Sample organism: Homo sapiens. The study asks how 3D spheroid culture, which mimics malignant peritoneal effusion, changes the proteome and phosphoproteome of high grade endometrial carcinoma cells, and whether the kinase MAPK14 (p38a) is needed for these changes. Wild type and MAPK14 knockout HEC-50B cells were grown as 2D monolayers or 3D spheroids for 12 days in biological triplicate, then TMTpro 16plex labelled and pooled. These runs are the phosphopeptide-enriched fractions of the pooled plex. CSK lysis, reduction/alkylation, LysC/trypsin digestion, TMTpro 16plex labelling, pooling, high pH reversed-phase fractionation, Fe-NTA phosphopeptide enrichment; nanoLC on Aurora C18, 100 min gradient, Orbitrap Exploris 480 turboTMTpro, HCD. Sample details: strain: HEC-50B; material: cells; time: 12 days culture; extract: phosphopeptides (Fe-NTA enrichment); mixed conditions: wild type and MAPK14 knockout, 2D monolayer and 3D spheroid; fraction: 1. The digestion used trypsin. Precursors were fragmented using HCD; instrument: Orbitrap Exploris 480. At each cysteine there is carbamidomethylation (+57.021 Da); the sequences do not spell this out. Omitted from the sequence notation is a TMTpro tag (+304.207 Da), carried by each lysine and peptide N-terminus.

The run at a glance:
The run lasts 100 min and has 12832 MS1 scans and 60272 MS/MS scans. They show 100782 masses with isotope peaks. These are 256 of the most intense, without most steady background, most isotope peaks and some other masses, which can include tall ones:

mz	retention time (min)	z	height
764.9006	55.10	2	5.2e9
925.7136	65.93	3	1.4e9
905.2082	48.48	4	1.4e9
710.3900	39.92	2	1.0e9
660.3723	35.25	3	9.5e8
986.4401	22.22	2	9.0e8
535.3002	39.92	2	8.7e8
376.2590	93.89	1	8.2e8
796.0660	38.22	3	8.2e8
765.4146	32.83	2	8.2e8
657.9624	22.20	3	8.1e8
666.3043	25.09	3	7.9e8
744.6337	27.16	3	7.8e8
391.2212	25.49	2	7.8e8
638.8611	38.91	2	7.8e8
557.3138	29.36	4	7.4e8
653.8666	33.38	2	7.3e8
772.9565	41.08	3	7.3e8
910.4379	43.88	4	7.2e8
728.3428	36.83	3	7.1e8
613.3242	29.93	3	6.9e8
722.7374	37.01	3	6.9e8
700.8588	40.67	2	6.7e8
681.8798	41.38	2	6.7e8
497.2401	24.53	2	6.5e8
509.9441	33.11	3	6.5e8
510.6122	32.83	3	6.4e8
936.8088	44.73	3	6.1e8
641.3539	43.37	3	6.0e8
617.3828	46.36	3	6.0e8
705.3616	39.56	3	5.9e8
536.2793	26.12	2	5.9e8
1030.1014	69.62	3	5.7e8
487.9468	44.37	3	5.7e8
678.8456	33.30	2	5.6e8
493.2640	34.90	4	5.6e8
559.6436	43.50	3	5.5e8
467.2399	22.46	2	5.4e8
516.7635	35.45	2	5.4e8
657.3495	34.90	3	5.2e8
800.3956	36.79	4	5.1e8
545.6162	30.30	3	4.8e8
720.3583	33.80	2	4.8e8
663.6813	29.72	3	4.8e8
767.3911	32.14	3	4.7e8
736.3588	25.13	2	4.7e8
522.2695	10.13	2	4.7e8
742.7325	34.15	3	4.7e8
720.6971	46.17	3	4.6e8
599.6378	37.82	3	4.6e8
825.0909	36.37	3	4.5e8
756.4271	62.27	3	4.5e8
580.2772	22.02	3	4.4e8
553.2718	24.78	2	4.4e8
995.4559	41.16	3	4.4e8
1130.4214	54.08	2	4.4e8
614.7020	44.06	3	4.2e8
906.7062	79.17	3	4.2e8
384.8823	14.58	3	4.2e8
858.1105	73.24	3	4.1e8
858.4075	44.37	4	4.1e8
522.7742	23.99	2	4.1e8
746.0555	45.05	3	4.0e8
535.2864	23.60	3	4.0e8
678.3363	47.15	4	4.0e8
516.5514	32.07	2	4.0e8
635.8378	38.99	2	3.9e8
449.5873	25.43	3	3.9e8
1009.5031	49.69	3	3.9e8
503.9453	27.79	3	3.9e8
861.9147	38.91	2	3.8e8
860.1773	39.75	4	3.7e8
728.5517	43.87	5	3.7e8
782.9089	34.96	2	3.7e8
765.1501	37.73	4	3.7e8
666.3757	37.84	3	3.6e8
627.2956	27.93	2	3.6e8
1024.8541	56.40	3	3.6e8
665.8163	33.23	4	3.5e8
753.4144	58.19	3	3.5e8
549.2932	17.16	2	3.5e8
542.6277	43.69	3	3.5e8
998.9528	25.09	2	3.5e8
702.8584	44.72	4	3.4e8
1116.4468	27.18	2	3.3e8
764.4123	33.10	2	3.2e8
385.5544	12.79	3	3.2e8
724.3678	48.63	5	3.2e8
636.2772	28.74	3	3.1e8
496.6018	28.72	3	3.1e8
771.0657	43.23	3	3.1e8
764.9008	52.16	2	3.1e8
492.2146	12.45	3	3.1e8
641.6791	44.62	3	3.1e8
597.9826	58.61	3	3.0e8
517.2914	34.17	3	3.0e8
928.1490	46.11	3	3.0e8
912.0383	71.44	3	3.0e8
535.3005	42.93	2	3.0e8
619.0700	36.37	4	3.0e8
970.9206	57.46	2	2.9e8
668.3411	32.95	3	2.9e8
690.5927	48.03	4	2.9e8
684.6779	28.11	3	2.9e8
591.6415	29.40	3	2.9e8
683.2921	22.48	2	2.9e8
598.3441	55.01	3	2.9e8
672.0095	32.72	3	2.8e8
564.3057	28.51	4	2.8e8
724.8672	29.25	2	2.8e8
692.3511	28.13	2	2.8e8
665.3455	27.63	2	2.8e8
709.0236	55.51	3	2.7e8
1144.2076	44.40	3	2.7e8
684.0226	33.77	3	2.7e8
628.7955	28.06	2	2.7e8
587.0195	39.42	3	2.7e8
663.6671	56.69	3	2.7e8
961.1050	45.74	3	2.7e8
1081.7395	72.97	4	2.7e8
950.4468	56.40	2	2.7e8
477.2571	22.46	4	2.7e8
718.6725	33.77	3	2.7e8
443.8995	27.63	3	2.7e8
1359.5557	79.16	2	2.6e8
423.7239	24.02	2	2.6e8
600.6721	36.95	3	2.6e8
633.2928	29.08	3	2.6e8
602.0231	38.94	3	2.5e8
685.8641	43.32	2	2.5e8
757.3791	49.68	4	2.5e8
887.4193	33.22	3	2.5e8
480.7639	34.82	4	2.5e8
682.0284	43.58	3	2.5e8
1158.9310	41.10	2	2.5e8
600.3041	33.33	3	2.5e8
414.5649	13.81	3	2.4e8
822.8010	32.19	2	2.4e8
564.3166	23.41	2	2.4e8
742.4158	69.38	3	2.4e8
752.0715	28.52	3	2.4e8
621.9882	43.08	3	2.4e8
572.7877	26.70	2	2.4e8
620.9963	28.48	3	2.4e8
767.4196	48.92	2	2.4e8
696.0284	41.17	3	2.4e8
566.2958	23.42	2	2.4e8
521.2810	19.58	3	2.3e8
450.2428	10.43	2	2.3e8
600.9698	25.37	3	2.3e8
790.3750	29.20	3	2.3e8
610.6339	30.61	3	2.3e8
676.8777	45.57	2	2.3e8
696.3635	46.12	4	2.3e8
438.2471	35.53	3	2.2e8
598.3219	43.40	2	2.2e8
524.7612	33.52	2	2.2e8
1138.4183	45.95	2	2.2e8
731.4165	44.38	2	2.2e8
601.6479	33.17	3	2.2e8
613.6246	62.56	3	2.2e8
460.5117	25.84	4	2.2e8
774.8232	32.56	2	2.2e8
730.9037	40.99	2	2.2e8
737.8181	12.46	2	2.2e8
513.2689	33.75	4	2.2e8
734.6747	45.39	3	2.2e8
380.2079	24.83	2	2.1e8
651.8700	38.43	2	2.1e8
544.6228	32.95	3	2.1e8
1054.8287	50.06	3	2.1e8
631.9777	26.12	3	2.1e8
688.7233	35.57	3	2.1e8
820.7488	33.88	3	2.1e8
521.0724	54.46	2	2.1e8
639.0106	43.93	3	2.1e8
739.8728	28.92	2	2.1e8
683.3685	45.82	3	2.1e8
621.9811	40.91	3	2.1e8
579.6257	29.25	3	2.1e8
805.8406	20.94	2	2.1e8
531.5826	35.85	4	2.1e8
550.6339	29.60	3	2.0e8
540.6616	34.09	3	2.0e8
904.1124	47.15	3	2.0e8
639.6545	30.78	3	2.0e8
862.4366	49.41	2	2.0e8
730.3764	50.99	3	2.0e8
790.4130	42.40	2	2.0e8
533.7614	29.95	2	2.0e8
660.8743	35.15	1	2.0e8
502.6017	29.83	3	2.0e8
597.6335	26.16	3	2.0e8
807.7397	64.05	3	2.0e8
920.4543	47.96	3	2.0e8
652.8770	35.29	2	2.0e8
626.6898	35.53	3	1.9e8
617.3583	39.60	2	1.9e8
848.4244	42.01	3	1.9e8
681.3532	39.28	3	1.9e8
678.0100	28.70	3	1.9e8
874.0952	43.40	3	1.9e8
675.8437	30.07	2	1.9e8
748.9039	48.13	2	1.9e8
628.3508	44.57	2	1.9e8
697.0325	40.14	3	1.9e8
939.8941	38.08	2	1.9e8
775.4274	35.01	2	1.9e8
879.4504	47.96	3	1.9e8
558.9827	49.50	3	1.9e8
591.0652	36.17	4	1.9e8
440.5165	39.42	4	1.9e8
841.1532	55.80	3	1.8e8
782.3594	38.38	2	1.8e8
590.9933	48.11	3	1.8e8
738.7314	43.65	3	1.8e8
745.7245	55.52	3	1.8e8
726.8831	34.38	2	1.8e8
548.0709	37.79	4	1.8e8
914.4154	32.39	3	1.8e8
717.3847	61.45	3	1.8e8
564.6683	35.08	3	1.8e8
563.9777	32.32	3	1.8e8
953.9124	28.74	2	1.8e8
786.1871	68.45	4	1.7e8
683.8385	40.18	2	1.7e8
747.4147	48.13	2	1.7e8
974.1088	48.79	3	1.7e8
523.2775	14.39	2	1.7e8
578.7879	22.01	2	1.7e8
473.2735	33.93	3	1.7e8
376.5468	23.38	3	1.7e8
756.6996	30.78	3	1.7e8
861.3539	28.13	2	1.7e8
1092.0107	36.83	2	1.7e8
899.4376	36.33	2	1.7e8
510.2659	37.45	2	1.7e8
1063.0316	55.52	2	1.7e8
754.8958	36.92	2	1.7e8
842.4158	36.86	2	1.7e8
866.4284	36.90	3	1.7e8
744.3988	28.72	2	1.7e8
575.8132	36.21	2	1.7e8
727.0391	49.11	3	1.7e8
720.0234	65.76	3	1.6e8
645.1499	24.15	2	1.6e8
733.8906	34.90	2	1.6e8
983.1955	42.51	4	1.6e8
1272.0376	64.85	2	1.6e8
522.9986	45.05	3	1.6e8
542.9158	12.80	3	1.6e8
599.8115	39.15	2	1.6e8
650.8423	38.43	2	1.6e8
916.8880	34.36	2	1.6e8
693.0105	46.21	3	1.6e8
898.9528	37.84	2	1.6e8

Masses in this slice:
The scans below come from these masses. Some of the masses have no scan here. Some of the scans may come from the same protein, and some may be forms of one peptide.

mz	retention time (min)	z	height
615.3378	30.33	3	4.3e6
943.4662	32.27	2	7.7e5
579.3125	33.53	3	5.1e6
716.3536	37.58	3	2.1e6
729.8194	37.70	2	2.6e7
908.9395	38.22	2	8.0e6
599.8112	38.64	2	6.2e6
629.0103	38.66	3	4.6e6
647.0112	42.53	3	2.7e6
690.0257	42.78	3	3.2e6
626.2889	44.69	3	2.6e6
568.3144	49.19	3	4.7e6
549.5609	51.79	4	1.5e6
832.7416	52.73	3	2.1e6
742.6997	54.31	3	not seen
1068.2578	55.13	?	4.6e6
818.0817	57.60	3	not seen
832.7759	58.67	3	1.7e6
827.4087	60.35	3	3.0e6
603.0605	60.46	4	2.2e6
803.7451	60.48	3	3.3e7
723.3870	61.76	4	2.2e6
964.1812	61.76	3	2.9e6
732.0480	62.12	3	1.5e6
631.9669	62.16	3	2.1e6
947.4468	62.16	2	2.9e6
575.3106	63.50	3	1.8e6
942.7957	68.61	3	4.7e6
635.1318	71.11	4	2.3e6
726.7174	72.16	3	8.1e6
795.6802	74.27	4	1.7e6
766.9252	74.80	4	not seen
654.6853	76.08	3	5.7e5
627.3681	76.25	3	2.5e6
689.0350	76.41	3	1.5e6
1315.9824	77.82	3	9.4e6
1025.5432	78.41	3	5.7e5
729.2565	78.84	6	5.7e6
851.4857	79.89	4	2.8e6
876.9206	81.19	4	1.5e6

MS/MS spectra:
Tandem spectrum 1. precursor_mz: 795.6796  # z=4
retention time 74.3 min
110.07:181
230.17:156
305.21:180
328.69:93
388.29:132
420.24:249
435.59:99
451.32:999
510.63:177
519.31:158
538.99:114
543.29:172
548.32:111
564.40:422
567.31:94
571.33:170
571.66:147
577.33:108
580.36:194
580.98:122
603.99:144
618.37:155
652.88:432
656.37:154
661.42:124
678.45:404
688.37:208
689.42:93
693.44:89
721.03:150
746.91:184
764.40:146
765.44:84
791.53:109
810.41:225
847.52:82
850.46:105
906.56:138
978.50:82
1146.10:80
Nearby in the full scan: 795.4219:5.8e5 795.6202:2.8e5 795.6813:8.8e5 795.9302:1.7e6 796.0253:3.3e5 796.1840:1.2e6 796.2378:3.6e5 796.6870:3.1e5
Top hit: DVHFKS(ph)PQISMSDIDLNLK
ID confidence: 0.99
Explained peaks: 110.07 H immonium; 305.21 cleaved tag; 328.69 b(3)^2; 420.24 b(1); 451.32 y(1); 519.31 b(2); 543.29 b(8)^3; 564.40 y(2); 580.98 b(9)^3; 618.37 b(5)^2; 652.88 b(6)-H3PO4^2; 656.37 b(3); 661.42 y(3)-NH3; 678.45 y(3); 721.03 b(13)^3; 765.44 b(8)-H3PO4^2; 791.53 y(4); 906.56 y(5); 1146.10 b(15)-H3PO4^2

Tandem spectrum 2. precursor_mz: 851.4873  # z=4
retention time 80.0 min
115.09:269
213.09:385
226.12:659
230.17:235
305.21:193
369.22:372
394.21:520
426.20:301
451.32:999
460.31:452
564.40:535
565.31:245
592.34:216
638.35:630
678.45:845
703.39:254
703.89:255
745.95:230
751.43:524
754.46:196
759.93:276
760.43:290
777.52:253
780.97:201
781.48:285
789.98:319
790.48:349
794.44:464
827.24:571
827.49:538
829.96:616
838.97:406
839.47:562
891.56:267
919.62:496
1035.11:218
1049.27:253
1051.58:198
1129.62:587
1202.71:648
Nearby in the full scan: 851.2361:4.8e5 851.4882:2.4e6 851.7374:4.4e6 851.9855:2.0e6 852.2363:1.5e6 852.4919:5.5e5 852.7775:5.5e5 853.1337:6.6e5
Top hit: VKT(ph)PSFGISAPQVSIPDVNVNLK
ID confidence: 0.98
Explained peaks: 213.09 internal-PD; 226.12 internal-PQ; 305.21 cleaved tag; 426.20 internal-PDVN; 451.32 y(1); 460.31 b(3)-H3PO4^2; 564.40 y(2); 592.34 b(5)-H2O^2; 678.45 y(3); 703.39 b(7)^2; 703.89 b(7)^2 M+1; 754.46 b(9)-H3PO4^2; 759.93 b(8)^2; 760.43 b(8)^2 M+1; 777.52 y(4); 789.98 b(10)-H3PO4^2; 790.48 b(10)-H3PO4^2 M+1; 794.44 b(9)-H2O^2; 829.96 b(10)-H2O^2; 838.97 b(10)^2; 839.47 b(10)^2 M+1; 891.56 y(5); 919.62 b(3)-H3PO4; 1202.71 y(8)

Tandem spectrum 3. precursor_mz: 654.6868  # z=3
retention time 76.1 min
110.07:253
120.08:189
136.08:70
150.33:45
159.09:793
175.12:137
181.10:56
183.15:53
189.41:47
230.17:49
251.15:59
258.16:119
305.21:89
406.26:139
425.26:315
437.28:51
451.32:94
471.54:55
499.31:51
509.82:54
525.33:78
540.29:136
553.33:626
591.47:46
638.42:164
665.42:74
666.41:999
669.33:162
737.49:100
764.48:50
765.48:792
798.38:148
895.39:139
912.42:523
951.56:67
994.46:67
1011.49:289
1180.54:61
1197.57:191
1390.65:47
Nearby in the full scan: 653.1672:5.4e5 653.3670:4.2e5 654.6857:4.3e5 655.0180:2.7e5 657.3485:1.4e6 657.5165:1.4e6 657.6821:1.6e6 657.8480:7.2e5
Top hit: TFLVWVNEEDHLR
ID confidence: 0.99
Explained peaks: 110.07 H immonium; 120.08 F immonium; 159.09 W immonium; 175.12 y(1); 251.15 internal-HL; 305.21 cleaved tag; 406.26 b(1); 425.26 y(3); 525.33 a(2); 540.29 y(4); 553.33 b(2); 638.42 a(3); 666.41 b(3); 669.33 y(5); 737.49 a(4); 765.48 b(4); 798.38 y(6); 895.39 y(7)-NH3; 912.42 y(7); 951.56 b(5); 994.46 y(8)-NH3; 1011.49 y(8); 1180.54 y(9)-NH3; 1197.57 y(9)

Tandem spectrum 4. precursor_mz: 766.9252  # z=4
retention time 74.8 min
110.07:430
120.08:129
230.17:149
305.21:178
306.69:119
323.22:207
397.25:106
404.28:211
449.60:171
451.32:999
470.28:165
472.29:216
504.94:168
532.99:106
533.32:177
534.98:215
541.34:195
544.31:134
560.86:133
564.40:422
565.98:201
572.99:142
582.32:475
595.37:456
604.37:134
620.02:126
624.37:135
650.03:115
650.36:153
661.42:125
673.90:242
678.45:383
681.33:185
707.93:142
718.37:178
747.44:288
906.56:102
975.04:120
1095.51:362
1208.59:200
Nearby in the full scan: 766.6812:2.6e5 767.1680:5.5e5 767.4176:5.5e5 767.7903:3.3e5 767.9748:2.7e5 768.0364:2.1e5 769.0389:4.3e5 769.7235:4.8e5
Relative to scan 1, the neutral mass is about 115.02 Da lighter. Recurring here: that scan's y(1), y(2), y(3) and y(5). Shifted by that mass, divided by the ion's charge: scan 1's b(2) to 404.28 (b(1) here), b(3) to 541.34 (b(2) here), b(5)^2 to 560.86 (b(4)^2 here), b(8)^3 to 504.94 (b(7)^3 here).
Top hit: VHFKS(ph)PQISMSDIDLNLK
ID confidence: 0.98
Explained peaks: 110.07 H immonium; 120.08 F immonium; 305.21 cleaved tag; 404.28 b(1); 451.32 y(1); 504.94 b(7)^3; 541.34 b(2); 560.86 b(4)^2; 564.40 y(2); 595.37 b(5)-H3PO4^2; 661.42 y(3)-NH3; 678.45 y(3); 707.93 b(7)-H3PO4^2; 906.56 y(5)

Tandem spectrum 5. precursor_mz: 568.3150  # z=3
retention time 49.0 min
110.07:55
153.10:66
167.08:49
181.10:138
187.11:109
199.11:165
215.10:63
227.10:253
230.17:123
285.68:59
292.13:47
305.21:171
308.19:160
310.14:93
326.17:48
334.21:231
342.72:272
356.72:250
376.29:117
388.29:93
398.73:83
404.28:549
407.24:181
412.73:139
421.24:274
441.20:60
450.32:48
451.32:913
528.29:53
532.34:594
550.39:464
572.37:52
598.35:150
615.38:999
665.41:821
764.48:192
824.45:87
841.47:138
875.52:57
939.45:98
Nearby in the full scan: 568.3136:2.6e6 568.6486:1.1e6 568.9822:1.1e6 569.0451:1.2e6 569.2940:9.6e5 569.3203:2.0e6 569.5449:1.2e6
Top hit: VQT(ph)PEVDVK
ID confidence: 0.99
Explained peaks: 187.11 internal-VD-CO; 199.11 internal-PE-CO; 215.10 internal-VD; 227.10 internal-PE; 305.21 cleaved tag; 326.17 internal-PEV; 376.29 a(1); 404.28 b(1); 441.20 internal-PEVD; 451.32 y(1); 532.34 b(2); 550.39 y(2); 615.38 b(3)-H3PO4; 665.41 y(3); 764.48 y(4); 841.47 b(5)-H3PO4; 875.52 y(5)-H2O; 939.45 b(5)

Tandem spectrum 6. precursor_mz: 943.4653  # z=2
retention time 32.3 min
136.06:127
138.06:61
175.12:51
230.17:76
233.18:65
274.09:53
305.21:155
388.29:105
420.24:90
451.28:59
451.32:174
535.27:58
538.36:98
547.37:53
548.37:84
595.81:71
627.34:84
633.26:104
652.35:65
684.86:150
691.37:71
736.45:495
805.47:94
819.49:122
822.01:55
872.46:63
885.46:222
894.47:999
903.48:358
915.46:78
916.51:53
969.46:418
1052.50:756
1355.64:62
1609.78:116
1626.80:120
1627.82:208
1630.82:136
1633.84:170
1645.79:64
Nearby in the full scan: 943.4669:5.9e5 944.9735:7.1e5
Top hit: DDRYDT(ph)PTSK
ID confidence: 0.99
Explained peaks: 305.21 cleaved tag; 420.24 b(1); 451.32 y(1); 535.27 b(2); 538.36 y(2); 627.34 y(8)-H3PO4^2; 684.86 y(9)-H3PO4^2; 691.37 b(3); 736.45 y(4); 819.49 y(5)-H3PO4; 894.47 prec-H3PO4^2; 969.46 b(5); 1052.50 b(6)-H3PO4

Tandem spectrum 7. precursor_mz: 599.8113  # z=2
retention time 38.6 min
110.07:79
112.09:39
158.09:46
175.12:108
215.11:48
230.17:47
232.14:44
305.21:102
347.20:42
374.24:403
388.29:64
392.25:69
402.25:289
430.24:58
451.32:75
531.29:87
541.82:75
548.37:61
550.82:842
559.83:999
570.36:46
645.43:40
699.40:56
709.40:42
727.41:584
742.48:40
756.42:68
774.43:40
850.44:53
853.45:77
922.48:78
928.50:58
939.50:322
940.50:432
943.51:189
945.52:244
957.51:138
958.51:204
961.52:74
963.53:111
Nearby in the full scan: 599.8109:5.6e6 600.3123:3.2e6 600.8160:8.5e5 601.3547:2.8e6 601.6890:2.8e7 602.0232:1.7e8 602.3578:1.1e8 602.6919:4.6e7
Top hit: S(ph)PVEGLGR
ID confidence: 0.99
Explained peaks: 112.09 R-NH3 immonium; 158.09 y(1)-NH3; 175.12 y(1); 215.11 y(2)-NH3; 232.14 y(2); 305.21 cleaved tag; 402.25 y(4); 531.29 y(5); 550.82 prec-H3PO4^2; 570.36 b(3)-H3PO4; 699.40 b(4)-H3PO4; 709.40 y(7)-H2O; 727.41 y(7); 756.42 b(5)-H3PO4

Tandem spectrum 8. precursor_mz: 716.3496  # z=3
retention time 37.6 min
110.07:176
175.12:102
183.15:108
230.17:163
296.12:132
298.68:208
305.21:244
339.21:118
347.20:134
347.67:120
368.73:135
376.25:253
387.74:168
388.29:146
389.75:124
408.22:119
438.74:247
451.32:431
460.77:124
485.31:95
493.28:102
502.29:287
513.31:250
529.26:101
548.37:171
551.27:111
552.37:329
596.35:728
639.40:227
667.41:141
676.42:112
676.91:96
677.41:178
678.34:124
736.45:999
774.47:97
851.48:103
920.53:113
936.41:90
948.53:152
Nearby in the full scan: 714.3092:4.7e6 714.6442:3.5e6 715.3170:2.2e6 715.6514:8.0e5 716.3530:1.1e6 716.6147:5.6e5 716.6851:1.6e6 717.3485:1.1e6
Top hit: AHT(ph)PLNT(ph)PDPSTK
ID confidence: 0.99
Explained peaks: 110.07 H immonium; 298.68 b(3)-H3PO4^2; 305.21 cleaved tag; 347.20 b(4)-H3PO4^2; 347.67 b(3)^2; 368.73 y(4)^2; 376.25 b(1); 451.32 y(1); 460.77 b(6)-H3PO4^2; 485.31 a(2); 513.31 b(2); 551.27 b(7)-H3PO4^2; 552.37 y(2); 596.35 b(3)-H3PO4; 639.40 y(3); 736.45 y(4); 851.48 y(5); 920.53 b(6)-H3PO4; 948.53 y(6)

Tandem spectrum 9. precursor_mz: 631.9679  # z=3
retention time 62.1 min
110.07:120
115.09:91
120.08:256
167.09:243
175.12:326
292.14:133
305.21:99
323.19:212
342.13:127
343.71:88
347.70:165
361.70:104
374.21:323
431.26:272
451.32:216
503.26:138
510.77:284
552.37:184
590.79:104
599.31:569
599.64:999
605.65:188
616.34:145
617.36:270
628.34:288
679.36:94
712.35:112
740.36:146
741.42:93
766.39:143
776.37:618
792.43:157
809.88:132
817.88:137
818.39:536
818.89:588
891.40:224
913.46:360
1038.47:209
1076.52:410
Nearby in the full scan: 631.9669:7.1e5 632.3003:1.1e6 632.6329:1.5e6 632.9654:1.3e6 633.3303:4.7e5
Top hit: S(ph)RDIFDCLEGAAR
ID confidence: 0.99
Explained peaks: 120.08 F immonium; 175.12 y(1); 305.21 cleaved tag; 323.19 b(3)-H3PO4^2; 374.21 y(4); 503.26 y(5); 510.77 b(6)-H3PO4^2; 590.79 b(7)-H3PO4^2; 599.31 prec-H3PO4^3; 599.64 prec-H3PO4^3 M+1; 616.34 y(6); 740.36 b(10)-H3PO4^2; 776.37 y(7); 891.40 y(8); 1038.47 y(9)

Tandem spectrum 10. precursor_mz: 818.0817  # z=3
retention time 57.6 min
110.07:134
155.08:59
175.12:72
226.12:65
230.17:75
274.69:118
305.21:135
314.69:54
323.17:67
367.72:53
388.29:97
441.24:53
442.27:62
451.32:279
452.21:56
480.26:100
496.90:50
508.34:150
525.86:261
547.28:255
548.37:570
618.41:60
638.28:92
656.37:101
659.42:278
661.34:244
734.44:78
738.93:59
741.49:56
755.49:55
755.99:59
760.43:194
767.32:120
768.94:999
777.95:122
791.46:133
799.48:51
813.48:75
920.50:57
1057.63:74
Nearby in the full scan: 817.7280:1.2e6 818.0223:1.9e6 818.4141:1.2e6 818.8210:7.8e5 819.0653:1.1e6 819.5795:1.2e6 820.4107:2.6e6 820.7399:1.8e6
Top hit: HVDVS(ph)GPDIDIEGPEGK
ID confidence: 0.99
Explained peaks: 110.07 H immonium; 305.21 cleaved tag; 367.72 y(4)^2; 441.24 b(6)-H3PO4^2; 442.27 b(1); 451.32 y(1); 508.34 y(2); 547.28 b(8)-H3PO4^2; 656.37 b(3); 661.34 b(10)-H3PO4^2; 734.44 y(4); 791.46 y(5); 920.50 y(6)

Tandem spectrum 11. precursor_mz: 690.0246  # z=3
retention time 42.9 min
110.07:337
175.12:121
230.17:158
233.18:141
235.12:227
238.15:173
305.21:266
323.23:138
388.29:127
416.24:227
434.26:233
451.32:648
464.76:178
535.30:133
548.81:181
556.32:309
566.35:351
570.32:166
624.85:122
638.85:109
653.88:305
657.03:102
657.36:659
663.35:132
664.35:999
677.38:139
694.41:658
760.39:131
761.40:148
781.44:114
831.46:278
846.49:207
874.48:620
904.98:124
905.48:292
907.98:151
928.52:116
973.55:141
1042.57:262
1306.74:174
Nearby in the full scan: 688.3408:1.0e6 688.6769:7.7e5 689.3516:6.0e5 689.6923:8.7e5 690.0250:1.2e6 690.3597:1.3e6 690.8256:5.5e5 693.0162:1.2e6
Top hit: ETEPLVS(ph)PHQDK
ID confidence: 0.99
Explained peaks: 110.07 H immonium; 235.12 internal-PH; 305.21 cleaved tag; 416.24 y(4)^2; 434.26 b(1); 451.32 y(1); 464.76 y(5)^2; 535.30 b(2); 548.81 y(7)-H3PO4^2; 566.35 y(2); 638.85 b(9)-H3PO4^2; 653.88 y(9)-H3PO4^2; 657.36 prec-H3PO4^3; 664.35 b(3); 677.38 y(3)-NH3; 694.41 y(3); 760.39 b(11)-H3PO4^2; 761.40 b(4); 831.46 y(4); 846.49 a(5); 874.48 b(5); 928.52 y(5); 973.55 b(6); 1042.57 b(7)-H3PO4; 1306.74 y(9)-H3PO4

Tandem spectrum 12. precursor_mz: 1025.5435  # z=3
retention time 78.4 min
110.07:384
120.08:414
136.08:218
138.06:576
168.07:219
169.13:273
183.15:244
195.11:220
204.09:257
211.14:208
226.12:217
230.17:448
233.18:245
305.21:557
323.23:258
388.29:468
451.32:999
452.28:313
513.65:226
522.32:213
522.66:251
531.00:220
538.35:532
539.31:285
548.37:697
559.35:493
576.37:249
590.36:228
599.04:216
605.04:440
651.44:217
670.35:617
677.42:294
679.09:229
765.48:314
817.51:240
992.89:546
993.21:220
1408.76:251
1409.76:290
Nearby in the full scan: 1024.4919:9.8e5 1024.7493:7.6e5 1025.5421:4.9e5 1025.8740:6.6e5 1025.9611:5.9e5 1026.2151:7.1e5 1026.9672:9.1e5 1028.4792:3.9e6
Top hit: FSMPS(ph)LKGEGPEFDVNLSK
ID confidence: 0.90
Explained peaks: 120.08 F immonium; 305.21 cleaved tag; 451.32 y(1); 452.28 b(1); 538.35 y(2); 539.31 b(2); 651.44 y(3); 670.35 b(3); 765.48 y(4); 992.89 prec-H3PO4^3; 1409.76 y(10)

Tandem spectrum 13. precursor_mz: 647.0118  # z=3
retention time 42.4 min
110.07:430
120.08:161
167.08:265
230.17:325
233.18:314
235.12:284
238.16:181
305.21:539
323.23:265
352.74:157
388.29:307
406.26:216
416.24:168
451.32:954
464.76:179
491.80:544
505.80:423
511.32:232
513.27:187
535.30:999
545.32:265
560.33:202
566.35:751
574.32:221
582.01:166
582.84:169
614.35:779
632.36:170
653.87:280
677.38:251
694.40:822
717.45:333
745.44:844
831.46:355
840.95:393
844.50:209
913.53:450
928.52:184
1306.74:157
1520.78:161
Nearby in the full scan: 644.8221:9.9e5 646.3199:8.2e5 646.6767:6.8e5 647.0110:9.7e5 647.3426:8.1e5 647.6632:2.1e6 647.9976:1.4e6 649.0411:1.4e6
Compared with scan 11, the neutral mass is about 129.04 Da lighter. Recurring here: scan 11's y(1), y(2), y(3), y(4), y(4)^2, y(5) and y(5)^2. Moved by the same mass: that scan's b(2) to 406.26 (b(1) here), b(3) to 535.30 (b(2) here), b(4) to 632.36 (b(3) here), b(5) to 745.44 (b(4) here), b(6) to 844.50 (b(5) here).
Top hit: TEPLVS(ph)PHQDK
ID confidence: 0.99
Explained peaks: 110.07 H immonium; 235.12 internal-PH; 305.21 cleaved tag; 406.26 b(1); 416.24 y(4)^2; 451.32 y(1); 464.76 y(5)^2; 535.30 b(2); 566.35 y(2); 574.32 b(8)-H3PO4^2; 614.35 prec-H3PO4^3; 632.36 b(3); 653.87 y(9)-H3PO4^2; 677.38 y(3)-NH3; 694.40 y(3); 717.45 a(4); 745.44 b(4); 831.46 y(4); 844.50 b(5); 913.53 b(6)-H3PO4; 928.52 y(5); 1306.74 y(9)-H3PO4

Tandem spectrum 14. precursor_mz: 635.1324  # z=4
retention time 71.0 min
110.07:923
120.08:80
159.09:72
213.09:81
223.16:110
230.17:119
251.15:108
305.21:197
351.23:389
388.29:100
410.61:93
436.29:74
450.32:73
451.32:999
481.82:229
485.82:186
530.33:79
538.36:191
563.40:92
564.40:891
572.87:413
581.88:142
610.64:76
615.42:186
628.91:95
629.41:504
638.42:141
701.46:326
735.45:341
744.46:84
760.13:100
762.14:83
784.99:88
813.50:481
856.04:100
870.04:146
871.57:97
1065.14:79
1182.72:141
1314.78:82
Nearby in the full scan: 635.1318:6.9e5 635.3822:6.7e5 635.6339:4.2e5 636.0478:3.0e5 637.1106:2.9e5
Top hit: PQKIS(ph)IPDVGLHLK
ID confidence: 0.99
Explained peaks: 110.07 H immonium; 213.09 internal-PD; 223.16 internal-LH-CO; 251.15 internal-LH; 305.21 cleaved tag; 351.23 y(3)^2; 436.29 y(5)^2; 451.32 y(1); 481.82 b(3)^2; 485.82 y(6)^2; 530.33 b(2); 538.36 b(4)^2; 564.40 y(2); 572.87 b(5)-H3PO4^2; 610.64 prec-H3PO4^4; 629.41 b(6)-H3PO4^2; 701.46 y(3); 735.45 b(8)-H3PO4^2; 784.99 b(9)-H3PO4^2; 813.50 b(10)-H3PO4^2; 870.04 b(11)-H3PO4^2; 871.57 y(5); 1182.72 y(8)

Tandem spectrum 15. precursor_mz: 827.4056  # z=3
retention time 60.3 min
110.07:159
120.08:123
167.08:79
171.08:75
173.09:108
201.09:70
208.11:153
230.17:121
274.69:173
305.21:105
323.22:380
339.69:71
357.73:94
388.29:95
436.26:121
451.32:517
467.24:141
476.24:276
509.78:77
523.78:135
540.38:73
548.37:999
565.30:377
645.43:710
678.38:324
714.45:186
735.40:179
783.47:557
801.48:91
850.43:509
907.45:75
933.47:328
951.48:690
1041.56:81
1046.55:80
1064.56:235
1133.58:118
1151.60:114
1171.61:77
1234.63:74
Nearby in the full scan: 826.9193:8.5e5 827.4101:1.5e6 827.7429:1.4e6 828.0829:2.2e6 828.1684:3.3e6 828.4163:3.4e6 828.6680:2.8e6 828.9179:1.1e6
Top hit: MEIGDTLSTAEESS(ph)PPK
ID confidence: 0.95
Explained peaks: 173.09 internal-TA; 201.09 internal-AE; 274.69 y(2)^2; 305.21 cleaved tag; 323.22 y(3)^2; 357.73 y(4)-H3PO4^2; 436.26 b(1); 451.32 y(1); 548.37 y(2); 565.30 b(2); 645.43 y(3); 678.38 b(3); 714.45 y(4)-H3PO4; 735.40 b(4); 801.48 y(5)-H3PO4; 850.43 b(5); 933.47 b(6)-H2O; 951.48 b(6); 1046.55 b(7)-H2O; 1064.56 b(7); 1133.58 b(8)-H2O; 1151.60 b(8); 1234.63 b(9)-H2O

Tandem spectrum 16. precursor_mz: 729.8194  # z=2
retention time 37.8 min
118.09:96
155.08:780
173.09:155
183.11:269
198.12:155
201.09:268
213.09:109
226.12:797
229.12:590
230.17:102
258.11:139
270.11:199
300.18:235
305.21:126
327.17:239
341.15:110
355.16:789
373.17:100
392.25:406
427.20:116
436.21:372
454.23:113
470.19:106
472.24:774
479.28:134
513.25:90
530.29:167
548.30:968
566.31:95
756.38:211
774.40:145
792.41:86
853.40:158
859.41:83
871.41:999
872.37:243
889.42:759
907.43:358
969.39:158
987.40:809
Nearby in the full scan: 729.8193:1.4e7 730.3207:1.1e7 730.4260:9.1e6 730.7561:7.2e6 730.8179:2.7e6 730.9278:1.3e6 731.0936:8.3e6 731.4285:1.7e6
Top hit: SSS(ph)PEDPGAEV
ID confidence: 0.99
Explained peaks: 118.09 y(1); 155.08 internal-PG; 173.09 internal-AE-CO; 201.09 internal-AE; 213.09 internal-DP; 226.12 internal-PGA; 229.12 y(2)-H2O; 258.11 internal-GAE; 270.11 internal-DPG; 305.21 cleaved tag; 341.15 internal-DPGA; 355.16 internal-PGAE; 392.25 b(1); 454.23 y(5)-H2O; 472.24 y(5); 479.28 b(2); 548.30 b(3)-H3PO4; 774.40 b(5)-H3PO4; 872.37 b(5); 889.42 b(6)-H3PO4; 969.39 b(6)-H2O; 987.40 b(6)

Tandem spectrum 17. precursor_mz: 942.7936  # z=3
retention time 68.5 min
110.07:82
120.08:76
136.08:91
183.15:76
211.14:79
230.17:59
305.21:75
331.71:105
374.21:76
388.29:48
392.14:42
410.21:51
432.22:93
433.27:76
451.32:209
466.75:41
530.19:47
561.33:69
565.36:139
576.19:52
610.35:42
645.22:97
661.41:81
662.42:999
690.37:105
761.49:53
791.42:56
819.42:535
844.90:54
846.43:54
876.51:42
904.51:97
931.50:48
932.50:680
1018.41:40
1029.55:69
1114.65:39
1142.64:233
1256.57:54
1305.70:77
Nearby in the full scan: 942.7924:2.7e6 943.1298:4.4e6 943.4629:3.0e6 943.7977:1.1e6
Top hit: QQEELPIYSS(ph)DFEDVPNK
ID confidence: 0.55
Other contenders: QQEELPIYS(ph)SDFEDVPNK (confidence 0.40)
Explained peaks for the first candidate: 120.08 F immonium; 136.08 Y immonium; 183.15 internal-LP-CO; 211.14 internal-LP; 305.21 cleaved tag; 331.71 y(3)^2; 374.21 internal-PIY; 392.14 internal-DFE; 433.27 b(1); 451.32 y(1); 561.33 b(2); 565.36 y(2); 662.42 y(3); 690.37 b(3); 761.49 y(4); 791.42 a(4); 819.42 b(4); 876.51 y(5); 904.51 a(5); 932.50 b(5); 1029.55 b(6); 1114.65 a(7); 1142.64 b(7); 1305.70 b(8)

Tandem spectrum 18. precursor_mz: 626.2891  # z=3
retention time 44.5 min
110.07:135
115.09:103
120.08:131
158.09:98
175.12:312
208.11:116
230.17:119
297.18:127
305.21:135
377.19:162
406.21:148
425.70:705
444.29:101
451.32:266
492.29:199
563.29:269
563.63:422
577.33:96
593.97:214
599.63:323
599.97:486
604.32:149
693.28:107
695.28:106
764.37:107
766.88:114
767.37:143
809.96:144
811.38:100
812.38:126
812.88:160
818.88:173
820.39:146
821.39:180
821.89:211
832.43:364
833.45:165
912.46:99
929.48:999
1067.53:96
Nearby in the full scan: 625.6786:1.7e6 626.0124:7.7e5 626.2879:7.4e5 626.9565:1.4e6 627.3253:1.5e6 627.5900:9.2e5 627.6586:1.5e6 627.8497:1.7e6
Top hit: RCCS(ph)PPNELGFR
ID confidence: 0.90
Explained peaks: 120.08 F immonium; 158.09 y(1)-NH3; 175.12 y(1); 305.21 cleaved tag; 425.70 b(4)-H3PO4^2; 492.29 y(4); 604.32 b(2)-NH3; 832.43 y(7); 912.46 y(8)-NH3; 929.48 y(8)

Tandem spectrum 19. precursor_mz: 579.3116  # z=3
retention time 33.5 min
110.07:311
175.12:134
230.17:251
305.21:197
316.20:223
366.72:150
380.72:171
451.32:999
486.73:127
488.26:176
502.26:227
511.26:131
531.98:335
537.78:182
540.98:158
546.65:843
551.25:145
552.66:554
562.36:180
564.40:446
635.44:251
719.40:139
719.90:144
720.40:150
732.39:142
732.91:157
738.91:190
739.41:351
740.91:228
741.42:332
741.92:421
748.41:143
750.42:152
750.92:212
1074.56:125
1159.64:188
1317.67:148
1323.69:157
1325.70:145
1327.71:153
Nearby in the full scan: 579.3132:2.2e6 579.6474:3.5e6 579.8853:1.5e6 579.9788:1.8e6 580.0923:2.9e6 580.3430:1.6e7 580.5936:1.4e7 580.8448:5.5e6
Top hit: RTS(ph)ENEAIK
ID confidence: 0.95
Other contenders: RT(ph)SENEAIK (confidence 0.05)
Explained peaks for the first candidate: 305.21 cleaved tag; 316.20 b(3)-H3PO4^2; 380.72 b(4)-H3PO4^2; 451.32 y(1); 486.73 b(5)^2; 502.26 b(6)-H3PO4^2; 537.78 b(7)-H3PO4^2; 546.65 prec-H3PO4^3; 551.25 b(6)^2; 562.36 b(2); 564.40 y(2); 635.44 y(3); 1074.56 b(7)-H3PO4

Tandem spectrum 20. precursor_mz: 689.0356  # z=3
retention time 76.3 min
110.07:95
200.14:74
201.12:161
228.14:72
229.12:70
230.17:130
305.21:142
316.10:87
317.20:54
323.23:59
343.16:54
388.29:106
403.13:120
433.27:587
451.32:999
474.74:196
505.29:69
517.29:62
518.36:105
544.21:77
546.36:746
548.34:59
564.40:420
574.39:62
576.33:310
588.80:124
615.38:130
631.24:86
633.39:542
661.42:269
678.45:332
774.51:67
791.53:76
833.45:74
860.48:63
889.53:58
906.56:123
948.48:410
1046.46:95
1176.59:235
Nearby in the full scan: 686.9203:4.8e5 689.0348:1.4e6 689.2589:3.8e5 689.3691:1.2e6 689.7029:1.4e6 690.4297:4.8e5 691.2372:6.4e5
Against scan 4, the neutral mass is about 999.59 Da lighter. The peaks in common include that scan's y(1), y(2), y(3) and y(5).
Top hit: QISMS(ph)DIDLNLK
ID confidence: 0.98
Explained peaks: 200.14 internal-LN-CO; 201.12 internal-IS; 228.14 internal-LN; 229.12 internal-DI; 305.21 cleaved tag; 343.16 internal-DLN; 433.27 b(1); 451.32 y(1); 518.36 a(2); 546.36 b(2); 564.40 y(2); 615.38 b(3)-H2O; 633.39 b(3); 661.42 y(3)-NH3; 678.45 y(3); 774.51 y(4)-NH3; 791.53 y(4); 833.45 b(5)-H3PO4; 889.53 y(5)-NH3; 906.56 y(5); 948.48 b(6)-H3PO4; 1046.46 b(6); 1176.59 b(8)-H3PO4

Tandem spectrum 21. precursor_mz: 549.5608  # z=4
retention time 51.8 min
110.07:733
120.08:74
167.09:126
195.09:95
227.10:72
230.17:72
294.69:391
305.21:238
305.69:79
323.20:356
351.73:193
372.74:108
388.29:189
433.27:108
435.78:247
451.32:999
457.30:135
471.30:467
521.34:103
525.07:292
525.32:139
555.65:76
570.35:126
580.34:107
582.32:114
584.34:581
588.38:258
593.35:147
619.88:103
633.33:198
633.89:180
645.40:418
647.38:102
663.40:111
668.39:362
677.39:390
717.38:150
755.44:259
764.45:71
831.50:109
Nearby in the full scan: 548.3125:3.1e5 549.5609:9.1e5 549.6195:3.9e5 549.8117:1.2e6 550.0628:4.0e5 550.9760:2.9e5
Top hit: AGLRVS(ph)APEVSVGHK
ID confidence: 0.99
Explained peaks: 110.07 H immonium; 167.09 internal-GH-CO; 195.09 internal-GH; 227.10 internal-PE; 294.69 y(2)^2; 305.21 cleaved tag; 323.20 y(3)^2; 351.73 b(4)^2; 372.74 y(4)^2; 433.27 b(2); 435.78 b(6)-H3PO4^2; 451.32 y(1); 471.30 b(7)-H3PO4^2; 525.07 prec-H3PO4^4; 525.32 prec-H3PO4^4 M+1; 584.34 b(9)-H3PO4^2; 588.38 y(2); 633.33 b(9)^2; 645.40 y(3); 677.39 b(11)-H3PO4^2; 717.38 b(11)-H2O^2; 755.44 b(13)-H3PO4^2; 831.50 y(5)

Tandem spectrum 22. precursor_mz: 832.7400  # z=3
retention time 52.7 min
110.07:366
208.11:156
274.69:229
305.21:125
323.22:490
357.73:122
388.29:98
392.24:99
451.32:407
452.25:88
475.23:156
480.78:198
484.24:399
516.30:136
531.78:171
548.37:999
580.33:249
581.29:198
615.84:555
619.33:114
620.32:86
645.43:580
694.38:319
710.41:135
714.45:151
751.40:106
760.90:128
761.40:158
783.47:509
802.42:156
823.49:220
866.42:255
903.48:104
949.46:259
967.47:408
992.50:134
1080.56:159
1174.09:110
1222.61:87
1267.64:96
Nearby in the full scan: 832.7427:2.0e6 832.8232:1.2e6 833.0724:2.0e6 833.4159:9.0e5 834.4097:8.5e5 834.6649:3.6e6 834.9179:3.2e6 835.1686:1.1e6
Against scan 15, the neutral mass is about 16.00 Da heavier. The peaks in common include that scan's y(1), y(2), y(2)^2, y(3) and y(3)^2. Moved by the same mass: that scan's b(1) to 452.25, b(2) to 581.29, b(3) to 694.38, b(4) to 751.40, b(5) to 866.42.
Top hit: M(ox)EIGDTLSTAEESS(ph)PPK
ID confidence: 0.95
Explained peaks: 274.69 y(2)^2; 305.21 cleaved tag; 323.22 y(3)^2; 357.73 y(4)-H3PO4^2; 451.32 y(1); 452.25 b(1); 548.37 y(2); 581.29 b(2); 645.43 y(3); 694.38 b(3); 714.45 y(4)-H3PO4; 751.40 b(4); 802.42 b(5)-CH4SO; 866.42 b(5); 903.48 b(6)-CH4SO; 949.46 b(6)-H2O; 967.47 b(6); 1080.56 b(7)

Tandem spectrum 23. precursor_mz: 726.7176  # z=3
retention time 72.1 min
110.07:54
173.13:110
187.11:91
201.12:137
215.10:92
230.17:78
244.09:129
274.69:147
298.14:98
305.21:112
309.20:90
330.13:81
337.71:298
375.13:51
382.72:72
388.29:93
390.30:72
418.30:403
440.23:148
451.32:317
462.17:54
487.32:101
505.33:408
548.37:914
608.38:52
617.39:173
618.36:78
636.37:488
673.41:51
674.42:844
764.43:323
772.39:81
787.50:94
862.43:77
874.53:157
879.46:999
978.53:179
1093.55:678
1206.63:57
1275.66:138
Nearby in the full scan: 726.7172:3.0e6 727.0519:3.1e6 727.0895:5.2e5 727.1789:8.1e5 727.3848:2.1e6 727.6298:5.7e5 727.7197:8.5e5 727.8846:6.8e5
Top hit: ISMQDVDLSLGS(ph)PK
ID confidence: 0.99
Explained peaks: 173.13 internal-LS-CO; 187.11 internal-DV-CO; 201.12 internal-LS; 215.10 internal-DV; 244.09 internal-QD; 274.69 y(2)^2; 305.21 cleaved tag; 309.20 y(3)-H3PO4^2; 330.13 internal-DVD; 337.71 y(4)-H3PO4^2; 375.13 internal-MQD; 390.30 a(1); 418.30 b(1); 451.32 y(1); 462.17 internal-SMQD; 487.32 b(2)-H2O; 505.33 b(2); 548.37 y(2); 608.38 a(3); 617.39 y(3)-H3PO4; 618.36 b(3)-H2O; 636.37 b(3); 674.42 y(4)-H3PO4; 764.43 b(4); 772.39 y(4); 787.50 y(5)-H3PO4; 862.43 b(5)-NH3; 874.53 y(6)-H3PO4; 879.46 b(5); 978.53 b(6); 1093.55 b(7); 1206.63 b(8); 1275.66 b(9)-H2O

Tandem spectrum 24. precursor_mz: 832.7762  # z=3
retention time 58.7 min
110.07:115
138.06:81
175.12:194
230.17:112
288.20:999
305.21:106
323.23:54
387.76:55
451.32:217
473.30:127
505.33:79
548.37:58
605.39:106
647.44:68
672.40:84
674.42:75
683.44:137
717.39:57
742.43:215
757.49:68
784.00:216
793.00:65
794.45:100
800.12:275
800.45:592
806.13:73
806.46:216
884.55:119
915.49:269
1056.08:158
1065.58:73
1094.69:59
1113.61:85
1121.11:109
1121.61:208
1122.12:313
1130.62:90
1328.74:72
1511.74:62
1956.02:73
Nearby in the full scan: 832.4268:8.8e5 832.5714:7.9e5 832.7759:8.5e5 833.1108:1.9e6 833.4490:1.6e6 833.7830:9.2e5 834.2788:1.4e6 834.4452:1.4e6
Top hit: TVIRLPSGSGAAS(ph)PTGSAVDIR
ID confidence: 0.90
Explained peaks: 175.12 y(1); 288.20 y(2); 305.21 cleaved tag; 387.76 b(4)^2; 505.33 b(2); 672.40 b(11)^2; 717.39 y(7); 742.43 b(13)-H3PO4^2; 757.49 b(4)-NH3; 800.12 prec-H3PO4^3; 800.45 prec-H3PO4^3 M+1; 915.49 y(9); 1056.08 b(20)-H3PO4^2; 1511.74 y(17)-H3PO4

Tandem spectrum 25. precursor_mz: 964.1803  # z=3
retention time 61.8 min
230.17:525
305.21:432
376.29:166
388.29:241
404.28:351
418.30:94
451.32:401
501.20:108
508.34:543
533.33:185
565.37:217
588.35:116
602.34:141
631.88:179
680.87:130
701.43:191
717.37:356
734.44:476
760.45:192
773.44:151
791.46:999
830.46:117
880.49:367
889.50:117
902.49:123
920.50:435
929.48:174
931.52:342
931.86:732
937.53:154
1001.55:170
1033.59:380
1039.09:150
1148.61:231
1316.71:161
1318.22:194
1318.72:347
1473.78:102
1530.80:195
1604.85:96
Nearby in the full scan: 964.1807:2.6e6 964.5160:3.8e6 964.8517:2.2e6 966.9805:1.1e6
Top hit: VES(ph)DLKGPEVDIEGPEGK
ID confidence: 0.99
Explained peaks: 305.21 cleaved tag; 376.29 a(1); 404.28 b(1); 451.32 y(1); 508.34 y(2); 533.33 b(2); 602.34 b(3)-H3PO4; 631.88 b(6)-H3PO4^2; 680.87 b(6)^2; 717.37 b(4)-H3PO4; 734.44 y(4); 773.44 y(5)-H2O; 791.46 y(5); 830.46 b(5)-H3PO4; 880.49 b(11)-H3PO4^2; 902.49 y(6)-H2O; 920.50 y(6); 929.48 b(11)^2; 931.52 prec-H3PO4^3; 931.86 prec-H3PO4^3 M+1; 1001.55 b(13)-H3PO4^2; 1033.59 y(7); 1148.61 y(8); 1473.78 y(11); 1530.80 y(12)

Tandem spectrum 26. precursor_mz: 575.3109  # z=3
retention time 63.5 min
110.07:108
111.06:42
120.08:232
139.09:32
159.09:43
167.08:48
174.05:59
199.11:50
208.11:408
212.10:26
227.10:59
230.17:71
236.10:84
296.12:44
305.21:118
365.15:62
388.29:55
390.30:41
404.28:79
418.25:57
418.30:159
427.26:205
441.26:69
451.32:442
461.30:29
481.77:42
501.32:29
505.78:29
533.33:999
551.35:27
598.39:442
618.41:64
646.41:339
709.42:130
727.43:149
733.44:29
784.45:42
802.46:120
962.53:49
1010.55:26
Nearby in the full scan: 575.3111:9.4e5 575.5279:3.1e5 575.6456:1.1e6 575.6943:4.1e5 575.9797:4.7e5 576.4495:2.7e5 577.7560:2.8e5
Top hit: IDISS(ph)PEFK
ID confidence: 0.95
Explained peaks: 120.08 F immonium; 199.11 internal-PE-CO; 227.10 internal-PE; 305.21 cleaved tag; 390.30 a(1); 418.30 b(1); 451.32 y(1); 533.33 b(2); 598.39 y(2); 618.41 a(3); 646.41 b(3); 709.42 y(3)-H2O; 727.43 y(3); 733.44 b(4); 802.46 b(5)-H3PO4

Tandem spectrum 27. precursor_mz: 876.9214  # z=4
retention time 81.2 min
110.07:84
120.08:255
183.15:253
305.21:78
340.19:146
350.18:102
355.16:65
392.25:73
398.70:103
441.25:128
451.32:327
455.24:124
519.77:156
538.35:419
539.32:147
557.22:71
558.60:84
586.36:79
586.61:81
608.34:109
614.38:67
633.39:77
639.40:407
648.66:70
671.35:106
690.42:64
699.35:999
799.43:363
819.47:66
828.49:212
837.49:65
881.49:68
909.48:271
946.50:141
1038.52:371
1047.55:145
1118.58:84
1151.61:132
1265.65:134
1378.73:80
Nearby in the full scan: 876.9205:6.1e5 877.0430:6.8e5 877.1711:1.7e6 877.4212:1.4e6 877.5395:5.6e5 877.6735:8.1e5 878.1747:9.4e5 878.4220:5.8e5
Top hit: SFCPIELNINGS(ph)PGAESDLATFCTSK with an M+1 precursor
ID confidence: 0.50
Other contenders: SFCPIELNIN(deam)GSPGAES(ph)DLATFCTSK (confidence 0.40); SFCPIELNINGSPGAES(ph)DLATFCTSK with an M+1 precursor (confidence 0.10)
Explained peaks for the first candidate: 120.08 F immonium; 305.21 cleaved tag; 340.19 internal-PIE; 355.16 internal-PGAE; 392.25 b(1); 451.32 y(1); 538.35 y(2); 539.32 b(2); 557.22 internal-PGAESD; 639.40 y(3); 671.35 a(3); 699.35 b(3); 799.43 y(4); 881.49 a(5); 909.48 b(5); 946.50 y(5); 1038.52 b(6); 1047.55 y(6); 1118.58 y(7); 1151.61 b(7); 1265.65 b(8); 1378.73 b(9)

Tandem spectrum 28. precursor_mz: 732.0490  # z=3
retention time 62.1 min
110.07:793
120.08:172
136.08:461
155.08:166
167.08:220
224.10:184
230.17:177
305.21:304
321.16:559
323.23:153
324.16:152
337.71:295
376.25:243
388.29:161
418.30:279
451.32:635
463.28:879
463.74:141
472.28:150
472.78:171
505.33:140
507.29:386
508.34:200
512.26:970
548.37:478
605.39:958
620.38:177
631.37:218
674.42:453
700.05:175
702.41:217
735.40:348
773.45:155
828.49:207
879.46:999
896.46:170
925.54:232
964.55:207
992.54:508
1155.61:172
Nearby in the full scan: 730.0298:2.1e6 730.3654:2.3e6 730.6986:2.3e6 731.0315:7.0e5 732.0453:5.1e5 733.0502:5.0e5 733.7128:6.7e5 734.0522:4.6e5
Against scan 23, the neutral mass is about 15.99 Da heavier. Recurring here: scan 23's b(1), b(2), y(1) and y(2).
Top hit: ISM(ox)QDVDLSLGS(ph)PK
ID confidence: 0.90
Explained peaks: 305.21 cleaved tag; 337.71 y(4)-H3PO4^2; 418.30 b(1); 451.32 y(1); 505.33 b(2); 548.37 y(2); 674.42 y(4)-H3PO4

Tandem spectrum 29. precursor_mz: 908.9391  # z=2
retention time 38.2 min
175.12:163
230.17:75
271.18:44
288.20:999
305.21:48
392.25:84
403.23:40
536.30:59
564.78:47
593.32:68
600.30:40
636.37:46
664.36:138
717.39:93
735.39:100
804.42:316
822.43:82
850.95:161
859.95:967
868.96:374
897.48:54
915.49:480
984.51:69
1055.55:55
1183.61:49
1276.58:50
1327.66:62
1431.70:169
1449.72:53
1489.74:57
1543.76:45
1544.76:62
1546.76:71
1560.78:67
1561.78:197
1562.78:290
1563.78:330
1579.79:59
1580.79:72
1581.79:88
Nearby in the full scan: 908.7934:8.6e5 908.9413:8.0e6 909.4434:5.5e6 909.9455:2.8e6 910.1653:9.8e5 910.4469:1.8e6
Relative to scan 24, the neutral mass is about 679.44 Da lighter. Recurring here: that scan's y(1), y(2), y(7) and y(9).
Top hit: SGSGAAS(ph)PTGSAVDIR
ID confidence: 0.95
Explained peaks: 175.12 y(1); 271.18 y(2)-NH3; 288.20 y(2); 305.21 cleaved tag; 392.25 b(1); 403.23 y(3); 536.30 b(3); 593.32 b(4); 636.37 a(5); 664.36 b(5); 717.39 y(7); 735.39 b(6); 804.42 b(7)-H3PO4; 859.95 prec-H3PO4^2; 897.48 y(9)-H2O; 915.49 y(9); 984.51 y(10)-H3PO4; 1055.55 y(11)-H3PO4; 1183.61 y(13)-H3PO4; 1327.66 y(15)-H3PO4; 1431.70 b(14)-H3PO4

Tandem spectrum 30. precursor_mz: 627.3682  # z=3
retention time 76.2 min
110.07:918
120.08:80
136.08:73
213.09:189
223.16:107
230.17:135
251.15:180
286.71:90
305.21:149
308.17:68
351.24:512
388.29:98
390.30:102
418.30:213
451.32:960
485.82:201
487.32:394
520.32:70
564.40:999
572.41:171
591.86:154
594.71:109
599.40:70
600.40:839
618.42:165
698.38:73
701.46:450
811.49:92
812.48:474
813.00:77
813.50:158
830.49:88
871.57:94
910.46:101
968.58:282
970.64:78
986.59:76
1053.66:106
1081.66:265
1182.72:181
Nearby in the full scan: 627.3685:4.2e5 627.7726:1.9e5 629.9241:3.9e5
Relative to scan 14, the neutral mass is about 657.42 Da lighter. The peaks in common include scan 14's y(1), y(2), y(3), y(3)^2, y(5), y(6)^2 and y(8).
Top hit: IS(ph)IPDVGLHLK
ID confidence: 0.99
Explained peaks: 110.07 H immonium; 213.09 internal-PD; 223.16 internal-LH-CO; 251.15 internal-LH; 305.21 cleaved tag; 308.17 internal-GLH; 351.24 y(3)^2; 390.30 a(1); 418.30 b(1); 451.32 y(1); 485.82 y(6)^2; 487.32 b(2)-H3PO4; 564.40 y(2); 591.86 y(8)^2; 594.71 prec-H3PO4^3; 600.40 b(3)-H3PO4; 698.38 b(3); 701.46 y(3); 812.48 b(5)-H3PO4; 871.57 y(5); 910.46 b(5); 968.58 b(7)-H3PO4; 970.64 y(6); 1081.66 b(8)-H3PO4; 1182.72 y(8)

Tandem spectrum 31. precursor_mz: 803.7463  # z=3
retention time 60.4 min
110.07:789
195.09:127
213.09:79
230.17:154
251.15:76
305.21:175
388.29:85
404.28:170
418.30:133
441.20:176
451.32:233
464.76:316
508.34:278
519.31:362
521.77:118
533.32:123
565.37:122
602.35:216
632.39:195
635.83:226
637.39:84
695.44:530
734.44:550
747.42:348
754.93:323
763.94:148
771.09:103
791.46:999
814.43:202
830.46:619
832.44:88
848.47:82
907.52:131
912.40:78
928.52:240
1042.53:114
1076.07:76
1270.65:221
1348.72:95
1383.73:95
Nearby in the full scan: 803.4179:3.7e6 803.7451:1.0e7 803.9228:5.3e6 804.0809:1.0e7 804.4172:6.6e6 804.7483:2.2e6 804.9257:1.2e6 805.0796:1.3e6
Top hit: VDIDT(ph)PDIDIHGPEGK
ID confidence: 0.99
Explained peaks: 110.07 H immonium; 195.09 internal-HG; 213.09 internal-PD; 251.15 internal-IH; 305.21 cleaved tag; 404.28 b(1); 441.20 internal-PDID; 451.32 y(1); 464.76 y(6)^2; 508.34 y(2); 519.31 b(2); 632.39 b(3); 637.39 y(3); 734.44 y(4); 747.42 b(4); 771.09 prec-H3PO4^3; 791.46 y(5); 830.46 b(5)-H3PO4; 928.52 y(6); 1042.53 b(7)-H3PO4; 1270.65 b(9)-H3PO4; 1383.73 b(10)-H3PO4

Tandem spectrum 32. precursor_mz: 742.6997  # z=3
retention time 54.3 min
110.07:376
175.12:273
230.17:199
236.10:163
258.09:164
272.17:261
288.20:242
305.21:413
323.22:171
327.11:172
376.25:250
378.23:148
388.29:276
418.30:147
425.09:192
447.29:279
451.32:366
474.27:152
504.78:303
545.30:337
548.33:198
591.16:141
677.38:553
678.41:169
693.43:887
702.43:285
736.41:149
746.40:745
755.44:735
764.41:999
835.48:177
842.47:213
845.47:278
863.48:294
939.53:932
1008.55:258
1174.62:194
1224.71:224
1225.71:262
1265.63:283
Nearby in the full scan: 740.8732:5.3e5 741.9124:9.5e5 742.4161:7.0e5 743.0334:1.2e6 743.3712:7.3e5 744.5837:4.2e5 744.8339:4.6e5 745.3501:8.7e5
Top hit: AATESVPCS(ph)PSPLAGEIR
ID confidence: 0.99
Explained peaks: 175.12 y(1); 258.09 internal-PC; 288.20 y(2); 305.21 cleaved tag; 376.25 b(1); 378.23 y(7)^2; 425.09 internal-PCS(ph); 447.29 b(2); 474.27 y(4); 504.78 y(10)-H3PO4^2; 545.30 y(5); 677.38 b(4); 736.41 a(5); 746.40 b(5)-H2O; 755.44 y(7); 764.41 b(5); 835.48 a(6); 842.47 y(8); 845.47 b(6)-H2O; 863.48 b(6); 939.53 y(9); 1008.55 y(10)-H3PO4; 1265.63 y(12)-H3PO4

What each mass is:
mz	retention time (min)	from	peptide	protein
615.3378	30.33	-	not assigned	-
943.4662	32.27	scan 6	DDRYDT(ph)PTSK	SETD2
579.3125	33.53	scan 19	RTS(ph)ENEAIK (site uncertain)	SETD2
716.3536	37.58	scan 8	AHT(ph)PLNT(ph)PDPSTK	SETD2
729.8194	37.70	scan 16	SSS(ph)PEDPGAEV	TSSC4
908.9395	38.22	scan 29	SGSGAAS(ph)PTGSAVDIR	AHNAK
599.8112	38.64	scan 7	S(ph)PVEGLGR	TSSC4
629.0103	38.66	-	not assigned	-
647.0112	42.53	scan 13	TEPLVS(ph)PHQDK	SETD2
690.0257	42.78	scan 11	ETEPLVS(ph)PHQDK	SETD2
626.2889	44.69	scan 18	RCCS(ph)PPNELGFR	SETD2
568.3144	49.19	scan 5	VQT(ph)PEVDVK	AHNAK
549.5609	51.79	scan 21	AGLRVS(ph)APEVSVGHK	AHNAK
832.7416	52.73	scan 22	M(ox)EIGDTLSTAEESS(ph)PPK	SETD2
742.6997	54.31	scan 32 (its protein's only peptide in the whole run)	AATESVPCS(ph)PSPLAGEIR	C19orf47 (rests on one peptide)
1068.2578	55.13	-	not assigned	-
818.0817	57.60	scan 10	HVDVS(ph)GPDIDIEGPEGK	AHNAK
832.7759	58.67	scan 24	TVIRLPSGSGAAS(ph)PTGSAVDIR	AHNAK
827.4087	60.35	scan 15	MEIGDTLSTAEESS(ph)PPK	SETD2
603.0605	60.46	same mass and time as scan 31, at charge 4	VDIDT(ph)PDIDIHGPEGK	AHNAK
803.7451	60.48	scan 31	VDIDT(ph)PDIDIHGPEGK	AHNAK
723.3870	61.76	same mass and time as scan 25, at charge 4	VES(ph)DLKGPEVDIEGPEGK	AHNAK
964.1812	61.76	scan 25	VES(ph)DLKGPEVDIEGPEGK	AHNAK
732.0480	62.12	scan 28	ISM(ox)QDVDLSLGS(ph)PK	AHNAK
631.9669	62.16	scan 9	S(ph)RDIFDCLEGAAR	TSSC4
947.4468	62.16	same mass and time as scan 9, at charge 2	S(ph)RDIFDCLEGAAR	TSSC4
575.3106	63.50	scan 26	IDISS(ph)PEFK	AHNAK
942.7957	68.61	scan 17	QQEELPIYSS(ph)DFEDVPNK (site uncertain)	SETD2
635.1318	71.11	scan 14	PQKIS(ph)IPDVGLHLK	AHNAK
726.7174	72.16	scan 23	ISMQDVDLSLGS(ph)PK	AHNAK
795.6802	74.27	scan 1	DVHFKS(ph)PQISMSDIDLNLK	AHNAK
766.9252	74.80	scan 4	VHFKS(ph)PQISMSDIDLNLK	AHNAK
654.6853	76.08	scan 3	TFLVWVNEEDHLR	CKB
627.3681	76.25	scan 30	IS(ph)IPDVGLHLK	AHNAK
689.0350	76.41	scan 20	QISMS(ph)DIDLNLK	AHNAK
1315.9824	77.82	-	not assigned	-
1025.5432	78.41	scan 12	FSMPS(ph)LKGEGPEFDVNLSK	AHNAK
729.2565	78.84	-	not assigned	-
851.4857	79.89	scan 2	VKT(ph)PSFGISAPQVSIPDVNVNLK	AHNAK
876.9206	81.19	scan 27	SFCPIELNINGS(ph)PGAESDLATFCTSK with an M+1 precursor (modification uncertain)	SETD2

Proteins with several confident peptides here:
- Scans 1, 2, 4, 5, 10, 12, 14, 20, 21, 23, 24, 25, 26, 28, 29, 30 and 31: 16 peptides of Neuroblast differentiation-associated protein AHNAK (AHNAK, Q09666). These scans cover residues 173-181, 204-225, 327-341, 500-513, 1006-1024, 1448-1461, 2419-2435, 3364-3372, 4096-4111, 4484-4501, 4511-4529 and 5182-5204 of its 5890 residues.
- Scans 6, 8, 11, 13, 15, 17, 18, 19, 22 and 27: 9 peptides of Histone-lysine N-methyltransferase SETD2 (SETD2, Q9BYW2). These scans cover residues 118-134, 520-540, 665-690, 748-759, 1198-1215, 1851-1863 and 2096-2105 of its 2564 residues.
- Scans 7, 9 and 16: 3 peptides of U5 small nuclear ribonucleoprotein TSSC4 (TSSC4, Q9Y5U2). These scans cover residues 93-105, 132-139 and 319-329 of its 329 residues.